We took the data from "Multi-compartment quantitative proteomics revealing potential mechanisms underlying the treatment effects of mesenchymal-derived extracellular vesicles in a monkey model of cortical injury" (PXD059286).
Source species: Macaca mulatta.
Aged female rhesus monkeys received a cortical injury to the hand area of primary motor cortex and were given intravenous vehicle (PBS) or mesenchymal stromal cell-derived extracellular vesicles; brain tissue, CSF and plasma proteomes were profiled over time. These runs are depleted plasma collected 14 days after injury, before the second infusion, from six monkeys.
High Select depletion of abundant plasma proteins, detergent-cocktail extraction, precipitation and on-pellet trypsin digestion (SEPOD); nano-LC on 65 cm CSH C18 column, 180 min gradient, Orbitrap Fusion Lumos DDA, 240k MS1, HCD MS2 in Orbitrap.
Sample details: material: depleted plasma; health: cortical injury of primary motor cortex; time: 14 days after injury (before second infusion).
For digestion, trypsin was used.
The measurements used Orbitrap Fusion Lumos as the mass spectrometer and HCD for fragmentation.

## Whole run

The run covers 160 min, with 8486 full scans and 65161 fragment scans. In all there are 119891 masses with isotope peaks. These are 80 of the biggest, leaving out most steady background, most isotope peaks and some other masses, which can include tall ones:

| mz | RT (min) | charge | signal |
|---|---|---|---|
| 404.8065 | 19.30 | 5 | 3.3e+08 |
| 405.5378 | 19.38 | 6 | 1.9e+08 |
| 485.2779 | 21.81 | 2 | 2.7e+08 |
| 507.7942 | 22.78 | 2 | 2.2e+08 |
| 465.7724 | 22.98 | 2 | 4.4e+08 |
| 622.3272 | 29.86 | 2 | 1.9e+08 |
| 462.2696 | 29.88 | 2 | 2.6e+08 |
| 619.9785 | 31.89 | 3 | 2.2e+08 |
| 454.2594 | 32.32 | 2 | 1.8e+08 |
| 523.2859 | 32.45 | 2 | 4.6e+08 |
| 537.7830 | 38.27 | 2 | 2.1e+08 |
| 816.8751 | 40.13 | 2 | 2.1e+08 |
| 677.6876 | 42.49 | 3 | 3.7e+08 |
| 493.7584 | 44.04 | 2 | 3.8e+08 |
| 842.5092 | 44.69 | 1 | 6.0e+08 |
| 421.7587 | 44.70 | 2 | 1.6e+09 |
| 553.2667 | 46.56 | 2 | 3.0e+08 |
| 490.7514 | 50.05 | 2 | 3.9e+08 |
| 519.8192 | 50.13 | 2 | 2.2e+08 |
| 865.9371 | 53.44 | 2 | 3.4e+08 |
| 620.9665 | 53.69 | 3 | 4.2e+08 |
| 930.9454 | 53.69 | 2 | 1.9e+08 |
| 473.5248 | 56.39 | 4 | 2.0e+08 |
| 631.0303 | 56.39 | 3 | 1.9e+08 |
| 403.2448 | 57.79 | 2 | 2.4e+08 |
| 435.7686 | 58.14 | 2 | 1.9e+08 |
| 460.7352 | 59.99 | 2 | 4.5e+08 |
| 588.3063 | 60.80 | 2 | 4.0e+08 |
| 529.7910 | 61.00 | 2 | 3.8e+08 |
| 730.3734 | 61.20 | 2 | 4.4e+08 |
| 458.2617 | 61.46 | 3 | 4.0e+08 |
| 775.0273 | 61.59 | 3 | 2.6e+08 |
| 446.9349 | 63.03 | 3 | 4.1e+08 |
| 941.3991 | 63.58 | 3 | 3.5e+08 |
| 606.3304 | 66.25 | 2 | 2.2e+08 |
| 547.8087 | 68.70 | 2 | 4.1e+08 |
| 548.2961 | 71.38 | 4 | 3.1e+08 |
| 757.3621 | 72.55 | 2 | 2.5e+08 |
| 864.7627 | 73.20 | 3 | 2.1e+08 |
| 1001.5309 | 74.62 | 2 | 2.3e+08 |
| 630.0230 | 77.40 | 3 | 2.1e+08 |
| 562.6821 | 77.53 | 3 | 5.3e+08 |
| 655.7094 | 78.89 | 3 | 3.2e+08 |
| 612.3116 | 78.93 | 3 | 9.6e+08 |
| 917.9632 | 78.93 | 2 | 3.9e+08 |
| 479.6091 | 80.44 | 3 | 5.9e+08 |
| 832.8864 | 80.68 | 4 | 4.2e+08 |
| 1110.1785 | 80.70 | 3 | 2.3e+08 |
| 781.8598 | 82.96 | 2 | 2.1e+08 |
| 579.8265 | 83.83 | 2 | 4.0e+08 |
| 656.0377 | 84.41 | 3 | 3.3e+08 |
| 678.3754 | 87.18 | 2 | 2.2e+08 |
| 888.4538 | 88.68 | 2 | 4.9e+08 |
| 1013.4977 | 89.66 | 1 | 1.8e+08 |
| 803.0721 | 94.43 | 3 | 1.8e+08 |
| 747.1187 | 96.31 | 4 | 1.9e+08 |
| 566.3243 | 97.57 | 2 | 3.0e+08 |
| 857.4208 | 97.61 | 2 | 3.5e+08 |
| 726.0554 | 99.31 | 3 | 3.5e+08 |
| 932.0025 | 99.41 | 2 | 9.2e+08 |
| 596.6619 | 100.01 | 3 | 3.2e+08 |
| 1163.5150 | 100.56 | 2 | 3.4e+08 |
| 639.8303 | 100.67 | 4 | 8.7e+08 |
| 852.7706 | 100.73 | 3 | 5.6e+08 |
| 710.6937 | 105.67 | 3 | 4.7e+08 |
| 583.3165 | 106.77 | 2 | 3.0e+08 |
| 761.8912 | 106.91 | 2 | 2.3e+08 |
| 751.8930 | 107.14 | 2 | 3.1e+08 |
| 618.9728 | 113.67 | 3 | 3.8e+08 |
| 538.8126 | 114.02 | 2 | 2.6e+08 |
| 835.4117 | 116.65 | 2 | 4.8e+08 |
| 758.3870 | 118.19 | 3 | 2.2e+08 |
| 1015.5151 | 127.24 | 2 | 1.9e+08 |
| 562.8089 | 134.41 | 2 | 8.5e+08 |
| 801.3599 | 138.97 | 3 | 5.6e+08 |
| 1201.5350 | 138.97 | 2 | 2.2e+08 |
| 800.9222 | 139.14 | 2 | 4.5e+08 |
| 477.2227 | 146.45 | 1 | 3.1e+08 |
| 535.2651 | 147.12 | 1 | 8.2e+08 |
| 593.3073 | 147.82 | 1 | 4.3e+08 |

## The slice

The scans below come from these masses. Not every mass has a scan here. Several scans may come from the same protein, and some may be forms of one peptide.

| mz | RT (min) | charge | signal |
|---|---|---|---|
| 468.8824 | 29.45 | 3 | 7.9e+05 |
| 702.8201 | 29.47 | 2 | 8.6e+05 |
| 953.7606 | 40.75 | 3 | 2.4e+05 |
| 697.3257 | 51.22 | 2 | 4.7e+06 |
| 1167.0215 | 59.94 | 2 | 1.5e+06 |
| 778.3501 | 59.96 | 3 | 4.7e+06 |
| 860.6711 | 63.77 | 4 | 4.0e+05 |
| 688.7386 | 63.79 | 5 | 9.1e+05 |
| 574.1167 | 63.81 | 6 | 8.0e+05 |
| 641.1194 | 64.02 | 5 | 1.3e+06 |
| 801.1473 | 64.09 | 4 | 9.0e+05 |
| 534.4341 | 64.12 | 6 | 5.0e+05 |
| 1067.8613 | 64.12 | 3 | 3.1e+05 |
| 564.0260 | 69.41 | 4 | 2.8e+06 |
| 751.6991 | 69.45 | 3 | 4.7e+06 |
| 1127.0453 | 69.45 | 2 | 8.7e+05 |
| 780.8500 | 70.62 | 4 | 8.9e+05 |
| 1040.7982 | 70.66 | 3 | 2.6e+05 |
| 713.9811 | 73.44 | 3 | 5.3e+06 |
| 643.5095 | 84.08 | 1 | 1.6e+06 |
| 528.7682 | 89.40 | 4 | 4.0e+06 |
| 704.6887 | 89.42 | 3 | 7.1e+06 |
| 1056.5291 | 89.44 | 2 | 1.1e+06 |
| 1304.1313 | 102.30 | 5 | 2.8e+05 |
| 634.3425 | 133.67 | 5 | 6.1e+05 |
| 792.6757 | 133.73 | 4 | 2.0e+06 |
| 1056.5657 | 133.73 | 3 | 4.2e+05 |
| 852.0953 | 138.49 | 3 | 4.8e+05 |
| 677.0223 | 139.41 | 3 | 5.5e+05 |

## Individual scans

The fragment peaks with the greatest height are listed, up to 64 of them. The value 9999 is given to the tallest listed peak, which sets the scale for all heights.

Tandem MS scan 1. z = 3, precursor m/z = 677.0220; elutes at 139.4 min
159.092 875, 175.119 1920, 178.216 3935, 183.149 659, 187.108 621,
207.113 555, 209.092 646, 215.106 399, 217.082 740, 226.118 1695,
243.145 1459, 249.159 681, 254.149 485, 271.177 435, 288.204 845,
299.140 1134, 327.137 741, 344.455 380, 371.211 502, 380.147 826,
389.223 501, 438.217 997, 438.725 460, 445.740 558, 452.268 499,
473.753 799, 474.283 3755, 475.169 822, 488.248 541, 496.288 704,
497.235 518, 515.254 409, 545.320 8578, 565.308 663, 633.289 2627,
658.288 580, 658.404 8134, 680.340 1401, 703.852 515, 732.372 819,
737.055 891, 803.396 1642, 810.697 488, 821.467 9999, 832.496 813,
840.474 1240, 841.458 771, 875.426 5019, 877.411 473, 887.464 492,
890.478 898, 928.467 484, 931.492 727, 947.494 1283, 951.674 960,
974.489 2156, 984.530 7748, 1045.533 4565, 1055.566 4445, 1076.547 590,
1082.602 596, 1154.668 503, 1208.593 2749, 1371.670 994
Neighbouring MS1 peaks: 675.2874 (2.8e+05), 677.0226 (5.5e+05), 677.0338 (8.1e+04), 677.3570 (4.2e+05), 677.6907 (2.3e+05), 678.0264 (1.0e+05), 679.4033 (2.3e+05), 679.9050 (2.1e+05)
Best hit: NKPGVYTDVAYYLAWIR 99%
Fragment ions: 159.092 imm(W) | 175.119 y1 | 217.082 int. TD | 226.118 b2-NH3 | 243.145 b2 | 254.149 int. PGV | 271.177 y2-NH3 | 288.204 y2 | 299.140 int. YY-CO | 327.137 int. YY | 371.211 int. LAW | 380.147 int. YTD | 438.217 b8²⁺ | 474.283 y3 | 496.288 b5 | 545.320 y4 | 633.289 int. PGVYTD | 658.404 y5 | 821.467 y6 | 875.426 b8 | 974.489 b9 | 984.530 y7 | 1045.533 b10 | 1055.566 y8 | 1208.593 b11 | 1371.670 b12

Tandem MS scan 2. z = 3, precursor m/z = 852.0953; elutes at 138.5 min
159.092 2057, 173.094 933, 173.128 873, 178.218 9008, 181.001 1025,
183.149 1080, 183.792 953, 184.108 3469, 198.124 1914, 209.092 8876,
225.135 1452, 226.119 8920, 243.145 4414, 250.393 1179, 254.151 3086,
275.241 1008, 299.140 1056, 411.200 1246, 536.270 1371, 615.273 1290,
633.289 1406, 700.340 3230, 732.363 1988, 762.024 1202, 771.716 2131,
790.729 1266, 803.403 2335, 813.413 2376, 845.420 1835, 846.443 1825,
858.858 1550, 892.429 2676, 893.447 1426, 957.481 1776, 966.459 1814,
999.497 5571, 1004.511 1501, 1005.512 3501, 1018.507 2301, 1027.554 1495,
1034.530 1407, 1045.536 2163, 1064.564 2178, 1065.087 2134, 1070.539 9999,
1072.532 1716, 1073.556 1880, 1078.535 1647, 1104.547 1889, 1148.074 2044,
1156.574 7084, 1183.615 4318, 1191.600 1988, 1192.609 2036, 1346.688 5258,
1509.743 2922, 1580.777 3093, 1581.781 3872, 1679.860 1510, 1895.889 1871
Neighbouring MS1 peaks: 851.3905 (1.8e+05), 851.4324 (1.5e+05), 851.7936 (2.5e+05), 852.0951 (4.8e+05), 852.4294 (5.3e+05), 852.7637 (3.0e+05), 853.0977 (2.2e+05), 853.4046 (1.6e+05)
Compared with scan 1, this peptide measures about 525.22 Da heavier. The peaks in common include that scan's b2 and b10. Moved by the same mass: scan 1's y1 to 700.340 (y6 here), y2 to 813.413 (y7 here), y3 to 999.497 (y8 here), y4 to 1070.539 (y9 here), y5 to 1183.615 (y10 here).
Best hit: NKPGVYTDVAYYLAWIREHTAS 90%
Fragment ions: 159.092 imm(W) | 173.094 int. TA | 225.135 b2-H2O | 226.119 b2-NH3 | 243.145 b2 | 254.151 int. PGV | 633.289 int. PGVYTD | 700.340 y6 | 813.413 y7 | 957.481 b9-NH3 | 999.497 y8 | 1045.536 b10 | 1070.539 y9 | 1148.074 y20-NH3²⁺ | 1156.574 y20²⁺ | 1183.615 y10 | 1346.688 y11 | 1509.743 y12 | 1580.777 y13 | 1581.781 y13 iso1 | 1679.860 y14

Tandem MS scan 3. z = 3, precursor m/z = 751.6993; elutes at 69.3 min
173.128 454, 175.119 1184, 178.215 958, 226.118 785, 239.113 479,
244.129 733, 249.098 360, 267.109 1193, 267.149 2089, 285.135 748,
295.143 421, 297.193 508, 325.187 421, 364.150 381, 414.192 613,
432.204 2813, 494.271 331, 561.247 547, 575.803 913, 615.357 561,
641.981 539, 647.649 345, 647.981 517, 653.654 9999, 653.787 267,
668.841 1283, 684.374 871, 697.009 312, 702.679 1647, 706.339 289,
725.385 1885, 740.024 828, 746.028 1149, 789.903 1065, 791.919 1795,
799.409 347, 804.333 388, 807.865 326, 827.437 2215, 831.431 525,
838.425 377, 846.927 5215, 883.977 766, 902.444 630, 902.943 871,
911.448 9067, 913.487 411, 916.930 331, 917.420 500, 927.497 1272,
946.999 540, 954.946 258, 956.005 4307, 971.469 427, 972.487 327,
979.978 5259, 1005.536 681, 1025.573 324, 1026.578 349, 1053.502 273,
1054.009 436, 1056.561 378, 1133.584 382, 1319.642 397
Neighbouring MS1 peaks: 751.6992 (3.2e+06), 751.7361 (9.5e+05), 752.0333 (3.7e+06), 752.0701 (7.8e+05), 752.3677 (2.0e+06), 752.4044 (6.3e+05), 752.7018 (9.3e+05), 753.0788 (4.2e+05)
Best hit: FFHENEIWYRSEQAAVAR 99%
Fragment ions: 175.119 y1 | 239.113 int. HE-CO | 249.098 int. HE-H2O | 267.109 int. HE | 267.149 a2 | 285.135 int. FH | 295.143 b2 | 414.192 b3-H2O | 432.204 b3 | 494.271 y9²⁺ | 561.247 b4 | 575.803 y10²⁺ | 615.357 y6 | 653.654 y16³⁺ | 668.841 y11²⁺ | 702.679 y17³⁺ | 725.385 y12²⁺ | 746.028 precursor-NH3³⁺ | 789.903 y13²⁺ | 804.333 b6 | 831.431 y8 | 846.927 y14²⁺ | 902.444 y15-H2O²⁺ | 902.943 y15-NH3²⁺ | 911.448 y15²⁺ | 917.420 b7 | 954.946 b15²⁺ | 971.469 y16-NH3²⁺ | 979.978 y16²⁺ | 1053.502 y17²⁺ | 1054.009 y17²⁺ iso1 | 1133.584 y10-NH3 | 1319.642 y11-NH3

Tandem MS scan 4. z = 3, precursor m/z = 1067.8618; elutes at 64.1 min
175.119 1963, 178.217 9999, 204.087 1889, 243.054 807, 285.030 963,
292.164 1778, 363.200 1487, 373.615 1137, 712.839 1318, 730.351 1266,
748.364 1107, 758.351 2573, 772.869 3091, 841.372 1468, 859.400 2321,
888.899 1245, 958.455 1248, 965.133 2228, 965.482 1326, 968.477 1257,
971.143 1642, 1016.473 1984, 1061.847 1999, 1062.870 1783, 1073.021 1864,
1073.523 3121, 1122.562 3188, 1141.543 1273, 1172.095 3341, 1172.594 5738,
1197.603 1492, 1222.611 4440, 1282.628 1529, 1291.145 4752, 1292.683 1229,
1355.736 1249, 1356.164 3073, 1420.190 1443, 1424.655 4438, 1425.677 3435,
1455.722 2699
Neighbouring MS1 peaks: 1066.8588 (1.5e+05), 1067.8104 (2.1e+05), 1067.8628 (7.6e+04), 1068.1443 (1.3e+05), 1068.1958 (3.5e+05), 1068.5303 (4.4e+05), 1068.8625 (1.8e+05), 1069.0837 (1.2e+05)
Best hit: YKAEEHTVVLTVTGEPC[Carbamidomethyl]HFPFQYHRR 90%
Fragment ions: 175.119 y1 | 292.164 b2 | 363.200 b3 | 730.351 a6 | 758.351 b6 | 772.869 y11²⁺ | 841.372 b7-H2O | 859.400 b7 | 958.455 b8 | 1016.473 y16²⁺ | 1061.847 precursor-H2O³⁺ | 1073.021 y17²⁺ | 1073.523 y17²⁺ iso1 | 1122.562 y18²⁺ | 1172.095 y19²⁺ | 1172.594 y19²⁺ iso1 | 1222.611 y20²⁺ | 1282.628 y21-NH3²⁺ | 1291.145 y21²⁺ | 1420.190 y23²⁺ | 1455.722 y24²⁺

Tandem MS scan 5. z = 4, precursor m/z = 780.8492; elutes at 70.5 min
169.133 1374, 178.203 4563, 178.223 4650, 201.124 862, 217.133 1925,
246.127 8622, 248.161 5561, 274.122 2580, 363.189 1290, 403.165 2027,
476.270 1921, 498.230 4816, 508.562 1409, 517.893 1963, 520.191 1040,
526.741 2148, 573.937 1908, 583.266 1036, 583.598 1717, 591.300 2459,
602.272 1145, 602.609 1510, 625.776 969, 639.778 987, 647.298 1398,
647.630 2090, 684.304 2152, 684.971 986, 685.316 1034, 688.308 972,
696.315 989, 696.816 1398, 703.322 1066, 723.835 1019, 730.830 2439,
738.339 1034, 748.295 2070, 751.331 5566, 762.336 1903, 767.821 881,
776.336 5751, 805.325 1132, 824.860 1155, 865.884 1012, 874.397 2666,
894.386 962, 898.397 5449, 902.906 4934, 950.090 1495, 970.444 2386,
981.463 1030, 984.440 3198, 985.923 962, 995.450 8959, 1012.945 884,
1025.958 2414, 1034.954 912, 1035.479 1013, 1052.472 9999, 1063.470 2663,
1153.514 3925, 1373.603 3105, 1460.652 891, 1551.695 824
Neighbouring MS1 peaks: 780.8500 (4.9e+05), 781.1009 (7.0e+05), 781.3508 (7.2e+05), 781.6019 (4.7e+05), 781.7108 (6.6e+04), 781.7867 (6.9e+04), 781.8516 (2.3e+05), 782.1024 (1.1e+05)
Best hit: C[Carbamidomethyl]LEVEGHRLC[Carbamidomethyl]HC[Carbamidomethyl]PVGYTGPFC[Carbamidomethyl]DLDTK 99%
Fragment ions: 246.127 a2 | 248.161 y2 | 274.122 b2 | 363.189 y3 | 403.165 b3 | 476.270 y4 | 498.230 y8²⁺ | 517.893 b12³⁺ | 526.741 y9²⁺ | 583.266 b14³⁺ | 583.598 b14³⁺ iso1 | 591.300 y5 | 602.272 b15³⁺ | 602.609 b15³⁺ iso1 | 696.315 b11²⁺ | 696.816 b11²⁺ iso1 | 748.295 int. PFC[Carbamidomethyl]DLD | 751.331 y6 | 767.821 b12-NH3²⁺ | 776.336 b12²⁺ | 824.860 b13²⁺ | 865.884 b14-NH3²⁺ | 874.397 b14²⁺ | 894.386 b15-NH3²⁺ | 898.397 y7 | 902.906 b15²⁺ | 981.463 b8 | 984.440 b16²⁺ | 995.450 y8 | 1025.958 b17-H2O²⁺ | 1034.954 b17²⁺ | 1052.472 y9 | 1063.470 b18²⁺ | 1153.514 y10 | 1373.603 y12

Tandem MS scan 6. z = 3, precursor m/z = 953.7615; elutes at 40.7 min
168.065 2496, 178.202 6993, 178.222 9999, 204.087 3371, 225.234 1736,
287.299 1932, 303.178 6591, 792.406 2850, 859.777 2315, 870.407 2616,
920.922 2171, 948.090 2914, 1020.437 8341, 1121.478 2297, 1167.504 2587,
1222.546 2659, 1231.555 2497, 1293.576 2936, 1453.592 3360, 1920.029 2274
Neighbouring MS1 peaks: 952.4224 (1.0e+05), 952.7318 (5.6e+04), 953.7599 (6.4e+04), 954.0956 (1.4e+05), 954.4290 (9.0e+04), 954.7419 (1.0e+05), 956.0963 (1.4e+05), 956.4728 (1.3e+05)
Best hit: C[Carbamidomethyl]THKGRPGPQTWC[Carbamidomethyl]ATTPNFDEDQR 90%
Fragment ions: 303.178 y2 | 948.090 precursor-NH3³⁺ | 1020.437 y8 | 1121.478 y9 | 1222.546 y10 | 1293.576 y11 | 1453.592 y12

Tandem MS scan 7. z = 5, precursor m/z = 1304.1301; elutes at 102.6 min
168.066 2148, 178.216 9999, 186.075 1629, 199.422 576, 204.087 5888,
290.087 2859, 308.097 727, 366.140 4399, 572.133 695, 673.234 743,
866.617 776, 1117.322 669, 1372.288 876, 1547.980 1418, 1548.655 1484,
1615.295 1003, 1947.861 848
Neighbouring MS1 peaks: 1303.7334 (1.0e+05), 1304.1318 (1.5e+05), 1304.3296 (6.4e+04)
Best hit: unidentified

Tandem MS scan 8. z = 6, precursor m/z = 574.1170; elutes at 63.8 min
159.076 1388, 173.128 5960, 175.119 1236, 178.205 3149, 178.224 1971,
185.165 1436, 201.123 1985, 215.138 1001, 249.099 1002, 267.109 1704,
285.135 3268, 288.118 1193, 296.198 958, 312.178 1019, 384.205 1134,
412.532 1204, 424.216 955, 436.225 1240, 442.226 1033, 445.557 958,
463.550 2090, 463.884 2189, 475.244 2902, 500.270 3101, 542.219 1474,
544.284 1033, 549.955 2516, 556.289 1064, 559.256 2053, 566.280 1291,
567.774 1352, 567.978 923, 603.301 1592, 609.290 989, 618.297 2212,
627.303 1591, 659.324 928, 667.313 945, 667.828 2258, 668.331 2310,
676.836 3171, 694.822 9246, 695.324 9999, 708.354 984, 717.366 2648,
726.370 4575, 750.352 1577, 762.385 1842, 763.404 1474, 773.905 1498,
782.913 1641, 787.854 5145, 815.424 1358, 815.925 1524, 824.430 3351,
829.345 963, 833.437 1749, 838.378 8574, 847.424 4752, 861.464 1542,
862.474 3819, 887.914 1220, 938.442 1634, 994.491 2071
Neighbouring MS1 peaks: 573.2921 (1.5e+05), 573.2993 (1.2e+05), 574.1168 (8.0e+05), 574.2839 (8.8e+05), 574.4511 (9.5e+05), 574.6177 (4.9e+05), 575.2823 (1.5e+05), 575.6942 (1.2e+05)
Best hit: EHKYKAEEHTVVLTVTGEPC[Carbamidomethyl]HFPFQYHR 99%
Fragment ions: 159.076 int. TG | 173.128 int. TV-CO | 175.119 y1 | 201.123 int. TV | 215.138 int. LT | 249.099 b2-H2O | 267.109 b2 | 285.135 int. HF | 288.118 int. TGE | 312.178 y2 | 424.216 y6²⁺ | 463.550 y10³⁺ | 463.884 y10³⁺ iso1 | 475.244 y3 | 542.219 int. PC[Carbamidomethyl]HF | 559.256 y13³⁺ | 566.280 y8²⁺ | 567.774 b9-H2O²⁺ | 603.301 y4 | 618.297 b10-H2O²⁺ | 627.303 b10²⁺ | 667.828 b11-H2O²⁺ | 668.331 b11-H2O²⁺ iso1 | 676.836 b11²⁺ | 694.822 y10²⁺ | 695.324 y10²⁺ iso1 | 717.366 b12-H2O²⁺ | 726.370 b12²⁺ | 773.905 b13-H2O²⁺ | 782.913 b13²⁺ | 787.854 y12²⁺ | 824.430 b14-H2O²⁺ | 833.437 b14²⁺ | 838.378 y13²⁺ | 847.424 y6 | 887.914 y14²⁺ | 938.442 y15²⁺ | 994.491 y7

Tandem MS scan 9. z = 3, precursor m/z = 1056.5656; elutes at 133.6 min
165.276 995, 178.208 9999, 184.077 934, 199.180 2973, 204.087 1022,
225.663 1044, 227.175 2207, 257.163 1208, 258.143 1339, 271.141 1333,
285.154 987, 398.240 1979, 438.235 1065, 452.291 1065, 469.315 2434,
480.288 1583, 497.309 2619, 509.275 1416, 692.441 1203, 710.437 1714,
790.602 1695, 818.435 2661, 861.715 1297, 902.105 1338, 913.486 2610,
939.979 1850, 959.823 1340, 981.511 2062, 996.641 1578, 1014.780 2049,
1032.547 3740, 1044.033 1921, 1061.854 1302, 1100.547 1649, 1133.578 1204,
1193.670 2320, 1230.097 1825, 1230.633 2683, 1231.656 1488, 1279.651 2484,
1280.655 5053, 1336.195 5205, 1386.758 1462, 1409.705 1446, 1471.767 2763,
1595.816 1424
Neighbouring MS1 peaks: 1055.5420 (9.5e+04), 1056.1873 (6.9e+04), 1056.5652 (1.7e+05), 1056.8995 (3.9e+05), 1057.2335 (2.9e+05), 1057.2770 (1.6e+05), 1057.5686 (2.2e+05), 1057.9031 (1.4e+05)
Best hit: LLGNVLVC[Carbamidomethyl]VLAHHFGKEFTPQVQAAYQK 99%
Fragment ions: 199.180 a2 | 227.175 b2 | 258.143 y2-NH3 | 271.141 int. GNV | 285.154 int. LGN | 398.240 b4 | 438.235 y3 | 469.315 a5 | 497.309 b5 | 509.275 y4 | 939.979 y16²⁺ | 1032.547 y9 | 1044.033 y18²⁺ | 1279.651 y22²⁺ | 1280.655 y11 | 1336.195 y23²⁺ | 1409.705 y12

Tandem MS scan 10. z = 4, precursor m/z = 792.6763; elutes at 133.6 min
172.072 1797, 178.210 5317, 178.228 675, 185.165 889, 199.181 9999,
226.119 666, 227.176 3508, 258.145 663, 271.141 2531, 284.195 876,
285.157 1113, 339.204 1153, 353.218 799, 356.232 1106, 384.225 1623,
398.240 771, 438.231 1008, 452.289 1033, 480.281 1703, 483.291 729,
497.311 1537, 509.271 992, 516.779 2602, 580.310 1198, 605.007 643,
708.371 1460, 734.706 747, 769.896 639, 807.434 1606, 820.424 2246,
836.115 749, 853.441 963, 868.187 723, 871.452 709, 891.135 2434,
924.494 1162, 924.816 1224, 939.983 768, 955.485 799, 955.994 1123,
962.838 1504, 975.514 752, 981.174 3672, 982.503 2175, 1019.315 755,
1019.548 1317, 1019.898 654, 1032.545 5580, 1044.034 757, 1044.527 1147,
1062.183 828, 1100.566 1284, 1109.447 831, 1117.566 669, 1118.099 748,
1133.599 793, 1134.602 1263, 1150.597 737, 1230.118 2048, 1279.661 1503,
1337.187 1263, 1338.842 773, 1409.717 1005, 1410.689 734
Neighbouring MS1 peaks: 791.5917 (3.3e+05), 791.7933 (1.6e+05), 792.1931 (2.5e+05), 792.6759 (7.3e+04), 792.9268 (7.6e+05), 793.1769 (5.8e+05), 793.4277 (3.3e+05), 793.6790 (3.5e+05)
The same neutral mass as scan 9, in a different charge state and at about the same time. The peaks in common include scan 9's b5, y3, y4, y9, y12, y16²⁺, y18²⁺ and y22²⁺.
Best hit: LLGNVLVC[Carbamidomethyl]VLAHHFGKEFTPQVQAAYQK 99%
Fragment ions: 172.072 int. GN | 199.181 a2 | 226.119 int. PQ | 227.176 b2 | 258.145 y2-NH3 | 271.141 int. GNV | 284.195 b3 | 285.157 int. LGN | 384.225 int. LGNV | 398.240 b4 | 438.231 y3 | 480.281 b5-NH3 | 497.311 b5 | 509.271 y4 | 516.779 y9²⁺ | 580.310 y5 | 708.371 y6 | 807.434 y7 | 820.424 y21³⁺ | 853.441 y22³⁺ | 871.452 y15²⁺ | 891.135 y23³⁺ | 939.983 y16²⁺ | 981.174 y26³⁺ | 1032.545 y9 | 1044.034 y18²⁺ | 1044.527 y18²⁺ iso1 | 1100.566 y19²⁺ | 1133.599 y10 | 1230.118 y21²⁺ | 1279.661 y22²⁺ | 1409.717 y12

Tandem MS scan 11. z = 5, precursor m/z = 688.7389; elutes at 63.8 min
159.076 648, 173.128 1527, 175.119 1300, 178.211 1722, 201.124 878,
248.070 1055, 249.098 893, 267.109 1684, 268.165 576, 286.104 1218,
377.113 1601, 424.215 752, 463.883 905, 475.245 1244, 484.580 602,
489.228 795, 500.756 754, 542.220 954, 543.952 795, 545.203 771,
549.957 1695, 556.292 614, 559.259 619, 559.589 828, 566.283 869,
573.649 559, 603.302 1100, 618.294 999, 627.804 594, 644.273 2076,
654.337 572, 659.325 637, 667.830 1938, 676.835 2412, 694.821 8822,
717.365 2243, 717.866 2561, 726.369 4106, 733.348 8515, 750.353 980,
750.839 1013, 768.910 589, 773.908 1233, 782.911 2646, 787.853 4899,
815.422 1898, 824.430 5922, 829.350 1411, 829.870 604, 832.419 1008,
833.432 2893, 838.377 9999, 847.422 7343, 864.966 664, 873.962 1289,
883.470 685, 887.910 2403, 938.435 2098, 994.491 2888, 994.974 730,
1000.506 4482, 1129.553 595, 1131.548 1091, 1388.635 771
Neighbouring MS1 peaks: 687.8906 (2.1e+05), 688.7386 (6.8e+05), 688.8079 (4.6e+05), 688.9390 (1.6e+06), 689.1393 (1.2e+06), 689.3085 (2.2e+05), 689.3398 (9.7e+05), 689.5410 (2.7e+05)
The same neutral mass as scan 8, in a different charge state and at about the same time. Recurring here: scan 8's y7, y8²⁺, y10²⁺, y12²⁺, y13²⁺, y13³⁺, y14²⁺ and y15²⁺.
Best hit: EHKYKAEEHTVVLTVTGEPC[Carbamidomethyl]HFPFQYHR 99%
Fragment ions: 159.076 int. TG | 173.128 int. TV-CO | 175.119 y1 | 201.124 int. TV | 249.098 b2-H2O | 267.109 b2 | 424.215 y6²⁺ | 475.245 y3 | 484.580 b12³⁺ | 542.220 int. PC[Carbamidomethyl]HF | 559.259 y13³⁺ | 559.589 y13³⁺ iso1 | 566.283 y8²⁺ | 603.302 y4 | 618.294 b10-H2O²⁺ | 667.830 b11-H2O²⁺ | 676.835 b11²⁺ | 694.821 y10²⁺ | 717.365 b12-H2O²⁺ | 717.866 b12-H2O²⁺ iso1 | 726.369 b12²⁺ | 733.348 y5-NH3 | 773.908 b13-H2O²⁺ | 782.911 b13²⁺ | 787.853 y12²⁺ | 824.430 b14-H2O²⁺ | 829.870 y13-NH3²⁺ | 833.432 b14²⁺ | 838.377 y13²⁺ | 847.422 y6 | 873.962 b15-H2O²⁺ | 887.910 y14²⁺ | 938.435 y15²⁺ | 994.491 y7 | 994.974 y16²⁺ | 1131.548 y8 | 1388.635 y10

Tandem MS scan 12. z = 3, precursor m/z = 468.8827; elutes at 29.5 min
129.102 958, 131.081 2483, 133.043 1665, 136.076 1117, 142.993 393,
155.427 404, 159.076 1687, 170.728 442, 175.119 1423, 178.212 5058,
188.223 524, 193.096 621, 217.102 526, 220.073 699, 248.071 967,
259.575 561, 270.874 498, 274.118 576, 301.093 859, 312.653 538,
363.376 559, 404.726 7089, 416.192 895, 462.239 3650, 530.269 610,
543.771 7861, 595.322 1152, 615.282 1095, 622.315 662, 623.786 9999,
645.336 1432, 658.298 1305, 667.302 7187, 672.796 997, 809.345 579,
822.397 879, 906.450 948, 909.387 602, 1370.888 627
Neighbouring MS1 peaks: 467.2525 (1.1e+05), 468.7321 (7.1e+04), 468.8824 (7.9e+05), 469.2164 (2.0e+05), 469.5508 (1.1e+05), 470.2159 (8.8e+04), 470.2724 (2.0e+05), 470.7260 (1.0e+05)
Best hit: ASC[Carbamidomethyl]YDGRGLSYR 99%
Fragment ions: 131.081 a2 | 133.043 imm(C(cam)) | 136.076 imm(Y) | 159.076 b2 | 175.119 y1 | 220.073 int. SC[Carbamidomethyl]-CO | 248.071 int. SC[Carbamidomethyl] | 301.093 b3-H2O | 404.726 y7²⁺ | 416.192 y10³⁺ | 462.239 y8²⁺ | 543.771 y9²⁺ | 595.322 y5 | 623.786 y10²⁺ | 658.298 y11-H2O²⁺ | 667.302 y11²⁺ | 906.450 y8-NH3

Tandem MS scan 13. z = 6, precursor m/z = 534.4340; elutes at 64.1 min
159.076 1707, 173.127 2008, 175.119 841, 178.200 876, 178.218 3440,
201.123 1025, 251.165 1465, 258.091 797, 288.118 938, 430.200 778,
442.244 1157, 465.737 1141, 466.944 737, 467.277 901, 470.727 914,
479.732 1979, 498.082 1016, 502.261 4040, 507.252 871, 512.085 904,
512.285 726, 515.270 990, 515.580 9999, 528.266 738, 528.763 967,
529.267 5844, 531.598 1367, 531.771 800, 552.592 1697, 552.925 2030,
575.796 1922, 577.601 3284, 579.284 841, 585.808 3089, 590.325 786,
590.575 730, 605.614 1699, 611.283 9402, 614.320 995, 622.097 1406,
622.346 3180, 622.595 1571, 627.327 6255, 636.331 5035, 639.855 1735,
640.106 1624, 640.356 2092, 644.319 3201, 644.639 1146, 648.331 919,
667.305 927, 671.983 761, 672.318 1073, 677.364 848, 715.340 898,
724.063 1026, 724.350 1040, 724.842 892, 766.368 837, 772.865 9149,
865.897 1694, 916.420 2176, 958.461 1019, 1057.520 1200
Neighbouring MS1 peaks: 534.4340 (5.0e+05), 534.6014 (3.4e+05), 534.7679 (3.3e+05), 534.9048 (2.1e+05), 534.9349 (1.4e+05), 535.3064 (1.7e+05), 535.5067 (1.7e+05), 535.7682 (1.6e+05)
The same neutral mass as scan 4, in a different charge state and at about the same time. Shared peaks include scan 4's b8, y1 and y11²⁺.
Best hit: YKAEEHTVVLTVTGEPC[Carbamidomethyl]HFPFQYHRR 99%
Fragment ions: 159.076 int. TG | 173.127 int. TV-CO | 175.119 y1 | 201.123 int. TV | 258.091 int. PC[Carbamidomethyl] | 288.118 int. TGE | 430.200 b7²⁺ | 470.727 b8-H2O²⁺ | 479.732 b8²⁺ | 502.261 y7²⁺ | 507.252 y25⁶⁺ | 515.580 y11³⁺ | 529.267 b9²⁺ | 531.598 precursor-NH3⁶⁺ | 575.796 y8²⁺ | 577.601 y13³⁺ | 585.808 b10²⁺ | 611.283 y14³⁺ | 627.327 b11-H2O²⁺ | 636.331 b11²⁺ | 644.319 y9²⁺ | 772.865 y11²⁺ | 865.897 y13²⁺ | 916.420 y14²⁺ | 958.461 b8 | 1057.520 b9

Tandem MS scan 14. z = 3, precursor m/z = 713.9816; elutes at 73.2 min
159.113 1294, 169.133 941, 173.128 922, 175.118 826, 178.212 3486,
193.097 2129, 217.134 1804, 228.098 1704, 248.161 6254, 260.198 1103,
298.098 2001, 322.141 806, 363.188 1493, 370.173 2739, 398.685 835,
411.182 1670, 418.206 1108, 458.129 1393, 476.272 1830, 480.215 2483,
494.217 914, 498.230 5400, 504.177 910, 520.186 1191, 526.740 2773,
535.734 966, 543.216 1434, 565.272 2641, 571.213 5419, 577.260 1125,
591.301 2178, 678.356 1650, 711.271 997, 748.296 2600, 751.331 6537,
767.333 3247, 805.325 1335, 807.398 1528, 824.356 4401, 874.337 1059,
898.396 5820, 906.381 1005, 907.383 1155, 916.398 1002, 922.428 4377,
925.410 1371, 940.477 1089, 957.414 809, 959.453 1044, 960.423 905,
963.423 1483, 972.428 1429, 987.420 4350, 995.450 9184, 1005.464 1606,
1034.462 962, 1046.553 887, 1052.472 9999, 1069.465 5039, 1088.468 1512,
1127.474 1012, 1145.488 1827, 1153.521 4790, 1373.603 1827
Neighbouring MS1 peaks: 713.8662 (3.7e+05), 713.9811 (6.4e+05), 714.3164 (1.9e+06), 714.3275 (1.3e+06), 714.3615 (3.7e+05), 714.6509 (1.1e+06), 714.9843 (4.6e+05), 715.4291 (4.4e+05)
Against scan 5, the neutral mass is about 980.44 Da lighter. The peaks in common include that scan's y6, y7, y8, y8²⁺, y9, y9²⁺, y10 and y12. Shifted by that mass, divided by the ion's charge: that scan's b16²⁺ to 494.217 (b8²⁺ here).
Best hit: LC[Carbamidomethyl]HC[Carbamidomethyl]PVGYTGPFC[Carbamidomethyl]DLDTK 99%
Fragment ions: 248.161 y2 | 298.098 int. C[Carbamidomethyl]H | 322.141 int. GYT | 363.188 y3 | 411.182 b3 | 458.129 int. C[Carbamidomethyl]HC[Carbamidomethyl] | 476.272 y4 | 494.217 b8²⁺ | 498.230 y8²⁺ | 504.177 int. C[Carbamidomethyl]DLD | 520.186 int. PFC[Carbamidomethyl]D | 526.740 y9²⁺ | 535.734 b9-H2O²⁺ | 543.216 a4 | 571.213 b4 | 577.260 y10²⁺ | 591.301 y5 | 748.296 int. PFC[Carbamidomethyl]DLD | 751.331 y6 | 767.333 b6 | 824.356 b7 | 898.396 y7 | 987.420 b8 | 995.450 y8 | 1034.462 y9-H2O | 1052.472 y9 | 1088.468 b9 | 1127.474 b10-H2O | 1145.488 b10 | 1153.521 y10 | 1373.603 y12

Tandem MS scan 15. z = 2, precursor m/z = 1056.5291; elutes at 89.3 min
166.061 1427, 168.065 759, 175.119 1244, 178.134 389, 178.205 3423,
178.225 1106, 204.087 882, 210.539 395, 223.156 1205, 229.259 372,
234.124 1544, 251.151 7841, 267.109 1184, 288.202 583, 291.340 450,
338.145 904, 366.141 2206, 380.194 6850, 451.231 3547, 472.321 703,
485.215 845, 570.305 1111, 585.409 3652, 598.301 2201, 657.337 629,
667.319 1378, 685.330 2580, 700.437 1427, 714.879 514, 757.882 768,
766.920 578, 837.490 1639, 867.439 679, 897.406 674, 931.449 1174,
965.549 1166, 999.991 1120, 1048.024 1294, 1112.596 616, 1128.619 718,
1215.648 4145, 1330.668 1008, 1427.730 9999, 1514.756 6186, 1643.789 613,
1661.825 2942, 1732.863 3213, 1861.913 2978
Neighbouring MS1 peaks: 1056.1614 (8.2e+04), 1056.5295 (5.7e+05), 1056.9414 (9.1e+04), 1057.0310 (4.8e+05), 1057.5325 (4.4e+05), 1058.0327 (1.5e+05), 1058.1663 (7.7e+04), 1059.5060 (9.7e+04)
Best hit: LHEAFSPDSYQHDLALLR 99%
Fragment ions: 175.119 y1 | 223.156 a2 | 251.151 b2 | 267.109 int. HE | 288.202 y2 | 338.145 int. HEA | 380.194 b3 | 451.231 b4 | 472.321 y4 | 485.215 int. HEAF | 570.305 a5 | 585.409 y5 | 598.301 b5 | 657.337 y11-NH3²⁺ | 667.319 b6-H2O | 685.330 b6 | 700.437 y6 | 757.882 y13²⁺ | 837.490 y7 | 897.406 b8 | 931.449 y16²⁺ | 965.549 y8 | 999.991 y17²⁺ | 1048.024 precursor-NH3²⁺ | 1128.619 y9 | 1215.648 y10 | 1330.668 y11 | 1427.730 y12 | 1514.756 y13 | 1661.825 y14 | 1732.863 y15 | 1861.913 y16

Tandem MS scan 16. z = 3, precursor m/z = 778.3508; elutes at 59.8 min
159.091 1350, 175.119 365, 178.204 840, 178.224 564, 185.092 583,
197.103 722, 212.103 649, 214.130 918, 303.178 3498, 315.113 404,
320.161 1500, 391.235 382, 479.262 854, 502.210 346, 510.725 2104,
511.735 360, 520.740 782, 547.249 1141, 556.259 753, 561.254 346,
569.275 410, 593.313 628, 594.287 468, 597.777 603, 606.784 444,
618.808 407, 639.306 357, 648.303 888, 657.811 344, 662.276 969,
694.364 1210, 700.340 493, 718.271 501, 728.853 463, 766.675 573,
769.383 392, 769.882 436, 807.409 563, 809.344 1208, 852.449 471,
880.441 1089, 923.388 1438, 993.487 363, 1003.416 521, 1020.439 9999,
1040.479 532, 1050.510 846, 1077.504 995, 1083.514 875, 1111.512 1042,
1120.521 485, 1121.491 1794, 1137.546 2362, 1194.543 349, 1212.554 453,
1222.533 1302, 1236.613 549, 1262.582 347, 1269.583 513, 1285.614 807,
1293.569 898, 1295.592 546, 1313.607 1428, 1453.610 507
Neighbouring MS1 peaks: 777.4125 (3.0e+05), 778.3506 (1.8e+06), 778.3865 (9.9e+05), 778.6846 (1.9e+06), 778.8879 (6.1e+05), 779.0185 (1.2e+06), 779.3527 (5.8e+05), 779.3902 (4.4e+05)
Relative to scan 6, this peptide measures about 526.23 Da lighter. Recurring here: scan 6's y2, y8, y9, y10, y11 and y12.
Best hit: GRPGPQTWC[Carbamidomethyl]ATTPNFDEDQR 99%
Fragment ions: 159.091 imm(W) | 175.119 y1 | 197.103 b2-NH3 | 212.103 int. PN | 214.130 b2 | 303.178 y2 | 502.210 y8-NH3²⁺ | 510.725 y8²⁺ | 511.735 b9-H2O²⁺ | 520.740 b9²⁺ | 547.249 y4 | 556.259 b10²⁺ | 561.254 y9²⁺ | 593.313 b6 | 597.777 b11-H2O²⁺ | 606.784 b11²⁺ | 648.303 b12-H2O²⁺ | 662.276 y5 | 694.364 b7 | 718.271 int. PNFDED | 809.344 y6 | 852.449 a8 | 880.441 b8 | 923.388 y7 | 1003.416 y8-NH3 | 1020.439 y8 | 1040.479 b9 | 1083.514 a10 | 1111.512 b10 | 1121.491 y9 | 1194.543 b11-H2O | 1212.554 b11 | 1222.533 y10 | 1285.614 a12 | 1293.569 y11 | 1295.592 b12-H2O | 1313.607 b12 | 1453.610 y12

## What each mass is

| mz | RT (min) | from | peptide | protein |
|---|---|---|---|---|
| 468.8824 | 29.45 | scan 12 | ASC[Carbamidomethyl]YDGRGLSYR | F12 |
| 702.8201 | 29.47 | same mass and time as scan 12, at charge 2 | ASC[Carbamidomethyl]YDGRGLSYR | F12 |
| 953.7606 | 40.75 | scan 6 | C[Carbamidomethyl]THKGRPGPQTWC[Carbamidomethyl]ATTPNFDEDQR | F12 |
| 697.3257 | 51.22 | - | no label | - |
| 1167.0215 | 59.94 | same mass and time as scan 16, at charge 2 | GRPGPQTWC[Carbamidomethyl]ATTPNFDEDQR | F12 |
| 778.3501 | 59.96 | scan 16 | GRPGPQTWC[Carbamidomethyl]ATTPNFDEDQR | F12 |
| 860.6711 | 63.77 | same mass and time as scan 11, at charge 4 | EHKYKAEEHTVVLTVTGEPC[Carbamidomethyl]HFPFQYHR | F12 |
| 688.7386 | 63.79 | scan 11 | EHKYKAEEHTVVLTVTGEPC[Carbamidomethyl]HFPFQYHR | F12 |
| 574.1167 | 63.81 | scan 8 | EHKYKAEEHTVVLTVTGEPC[Carbamidomethyl]HFPFQYHR | F12 |
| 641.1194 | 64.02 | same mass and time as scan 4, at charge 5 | YKAEEHTVVLTVTGEPC[Carbamidomethyl]HFPFQYHRR | F12 |
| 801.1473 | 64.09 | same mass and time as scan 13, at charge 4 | YKAEEHTVVLTVTGEPC[Carbamidomethyl]HFPFQYHRR | F12 |
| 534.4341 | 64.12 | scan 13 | YKAEEHTVVLTVTGEPC[Carbamidomethyl]HFPFQYHRR | F12 |
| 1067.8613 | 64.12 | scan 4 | YKAEEHTVVLTVTGEPC[Carbamidomethyl]HFPFQYHRR | F12 |
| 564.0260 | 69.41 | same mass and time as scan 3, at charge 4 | FFHENEIWYRSEQAAVAR | F12 |
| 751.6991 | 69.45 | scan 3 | FFHENEIWYRSEQAAVAR | F12 |
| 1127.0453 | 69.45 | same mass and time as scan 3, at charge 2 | FFHENEIWYRSEQAAVAR | F12 |
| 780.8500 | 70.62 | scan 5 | C[Carbamidomethyl]LEVEGHRLC[Carbamidomethyl]HC[Carbamidomethyl]PVGYTGPFC[Carbamidomethyl]DLDTK | F12 |
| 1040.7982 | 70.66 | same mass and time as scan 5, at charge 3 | C[Carbamidomethyl]LEVEGHRLC[Carbamidomethyl]HC[Carbamidomethyl]PVGYTGPFC[Carbamidomethyl]DLDTK | F12 |
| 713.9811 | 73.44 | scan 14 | LC[Carbamidomethyl]HC[Carbamidomethyl]PVGYTGPFC[Carbamidomethyl]DLDTK | F12 |
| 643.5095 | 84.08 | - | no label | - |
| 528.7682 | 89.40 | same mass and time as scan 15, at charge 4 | LHEAFSPDSYQHDLALLR | F12 |
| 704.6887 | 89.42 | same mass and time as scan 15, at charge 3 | LHEAFSPDSYQHDLALLR | F12 |
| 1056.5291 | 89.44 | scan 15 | LHEAFSPDSYQHDLALLR | F12 |
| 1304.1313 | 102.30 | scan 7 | no label | - |
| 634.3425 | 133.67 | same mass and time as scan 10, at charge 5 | LLGNVLVC[Carbamidomethyl]VLAHHFGKEFTPQVQAAYQK | HBB (or a close relative) |
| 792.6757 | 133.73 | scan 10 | LLGNVLVC[Carbamidomethyl]VLAHHFGKEFTPQVQAAYQK | HBB (or a close relative) |
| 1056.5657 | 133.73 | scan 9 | LLGNVLVC[Carbamidomethyl]VLAHHFGKEFTPQVQAAYQK | HBB (or a close relative) |
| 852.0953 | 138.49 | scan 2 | NKPGVYTDVAYYLAWIREHTAS | F12 |
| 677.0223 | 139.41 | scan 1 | NKPGVYTDVAYYLAWIR | F12 |

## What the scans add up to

- Scans 1, 2, 3, 4, 5, 6, 8, 11, 12, 13, 14, 15 and 16: 11 peptides of Coagulation factor XII (F12, F7FY72). These scans cover residues 28-56, 61-84, 143-160, 189-226, 449-466 and 594-615 of its 615 residues.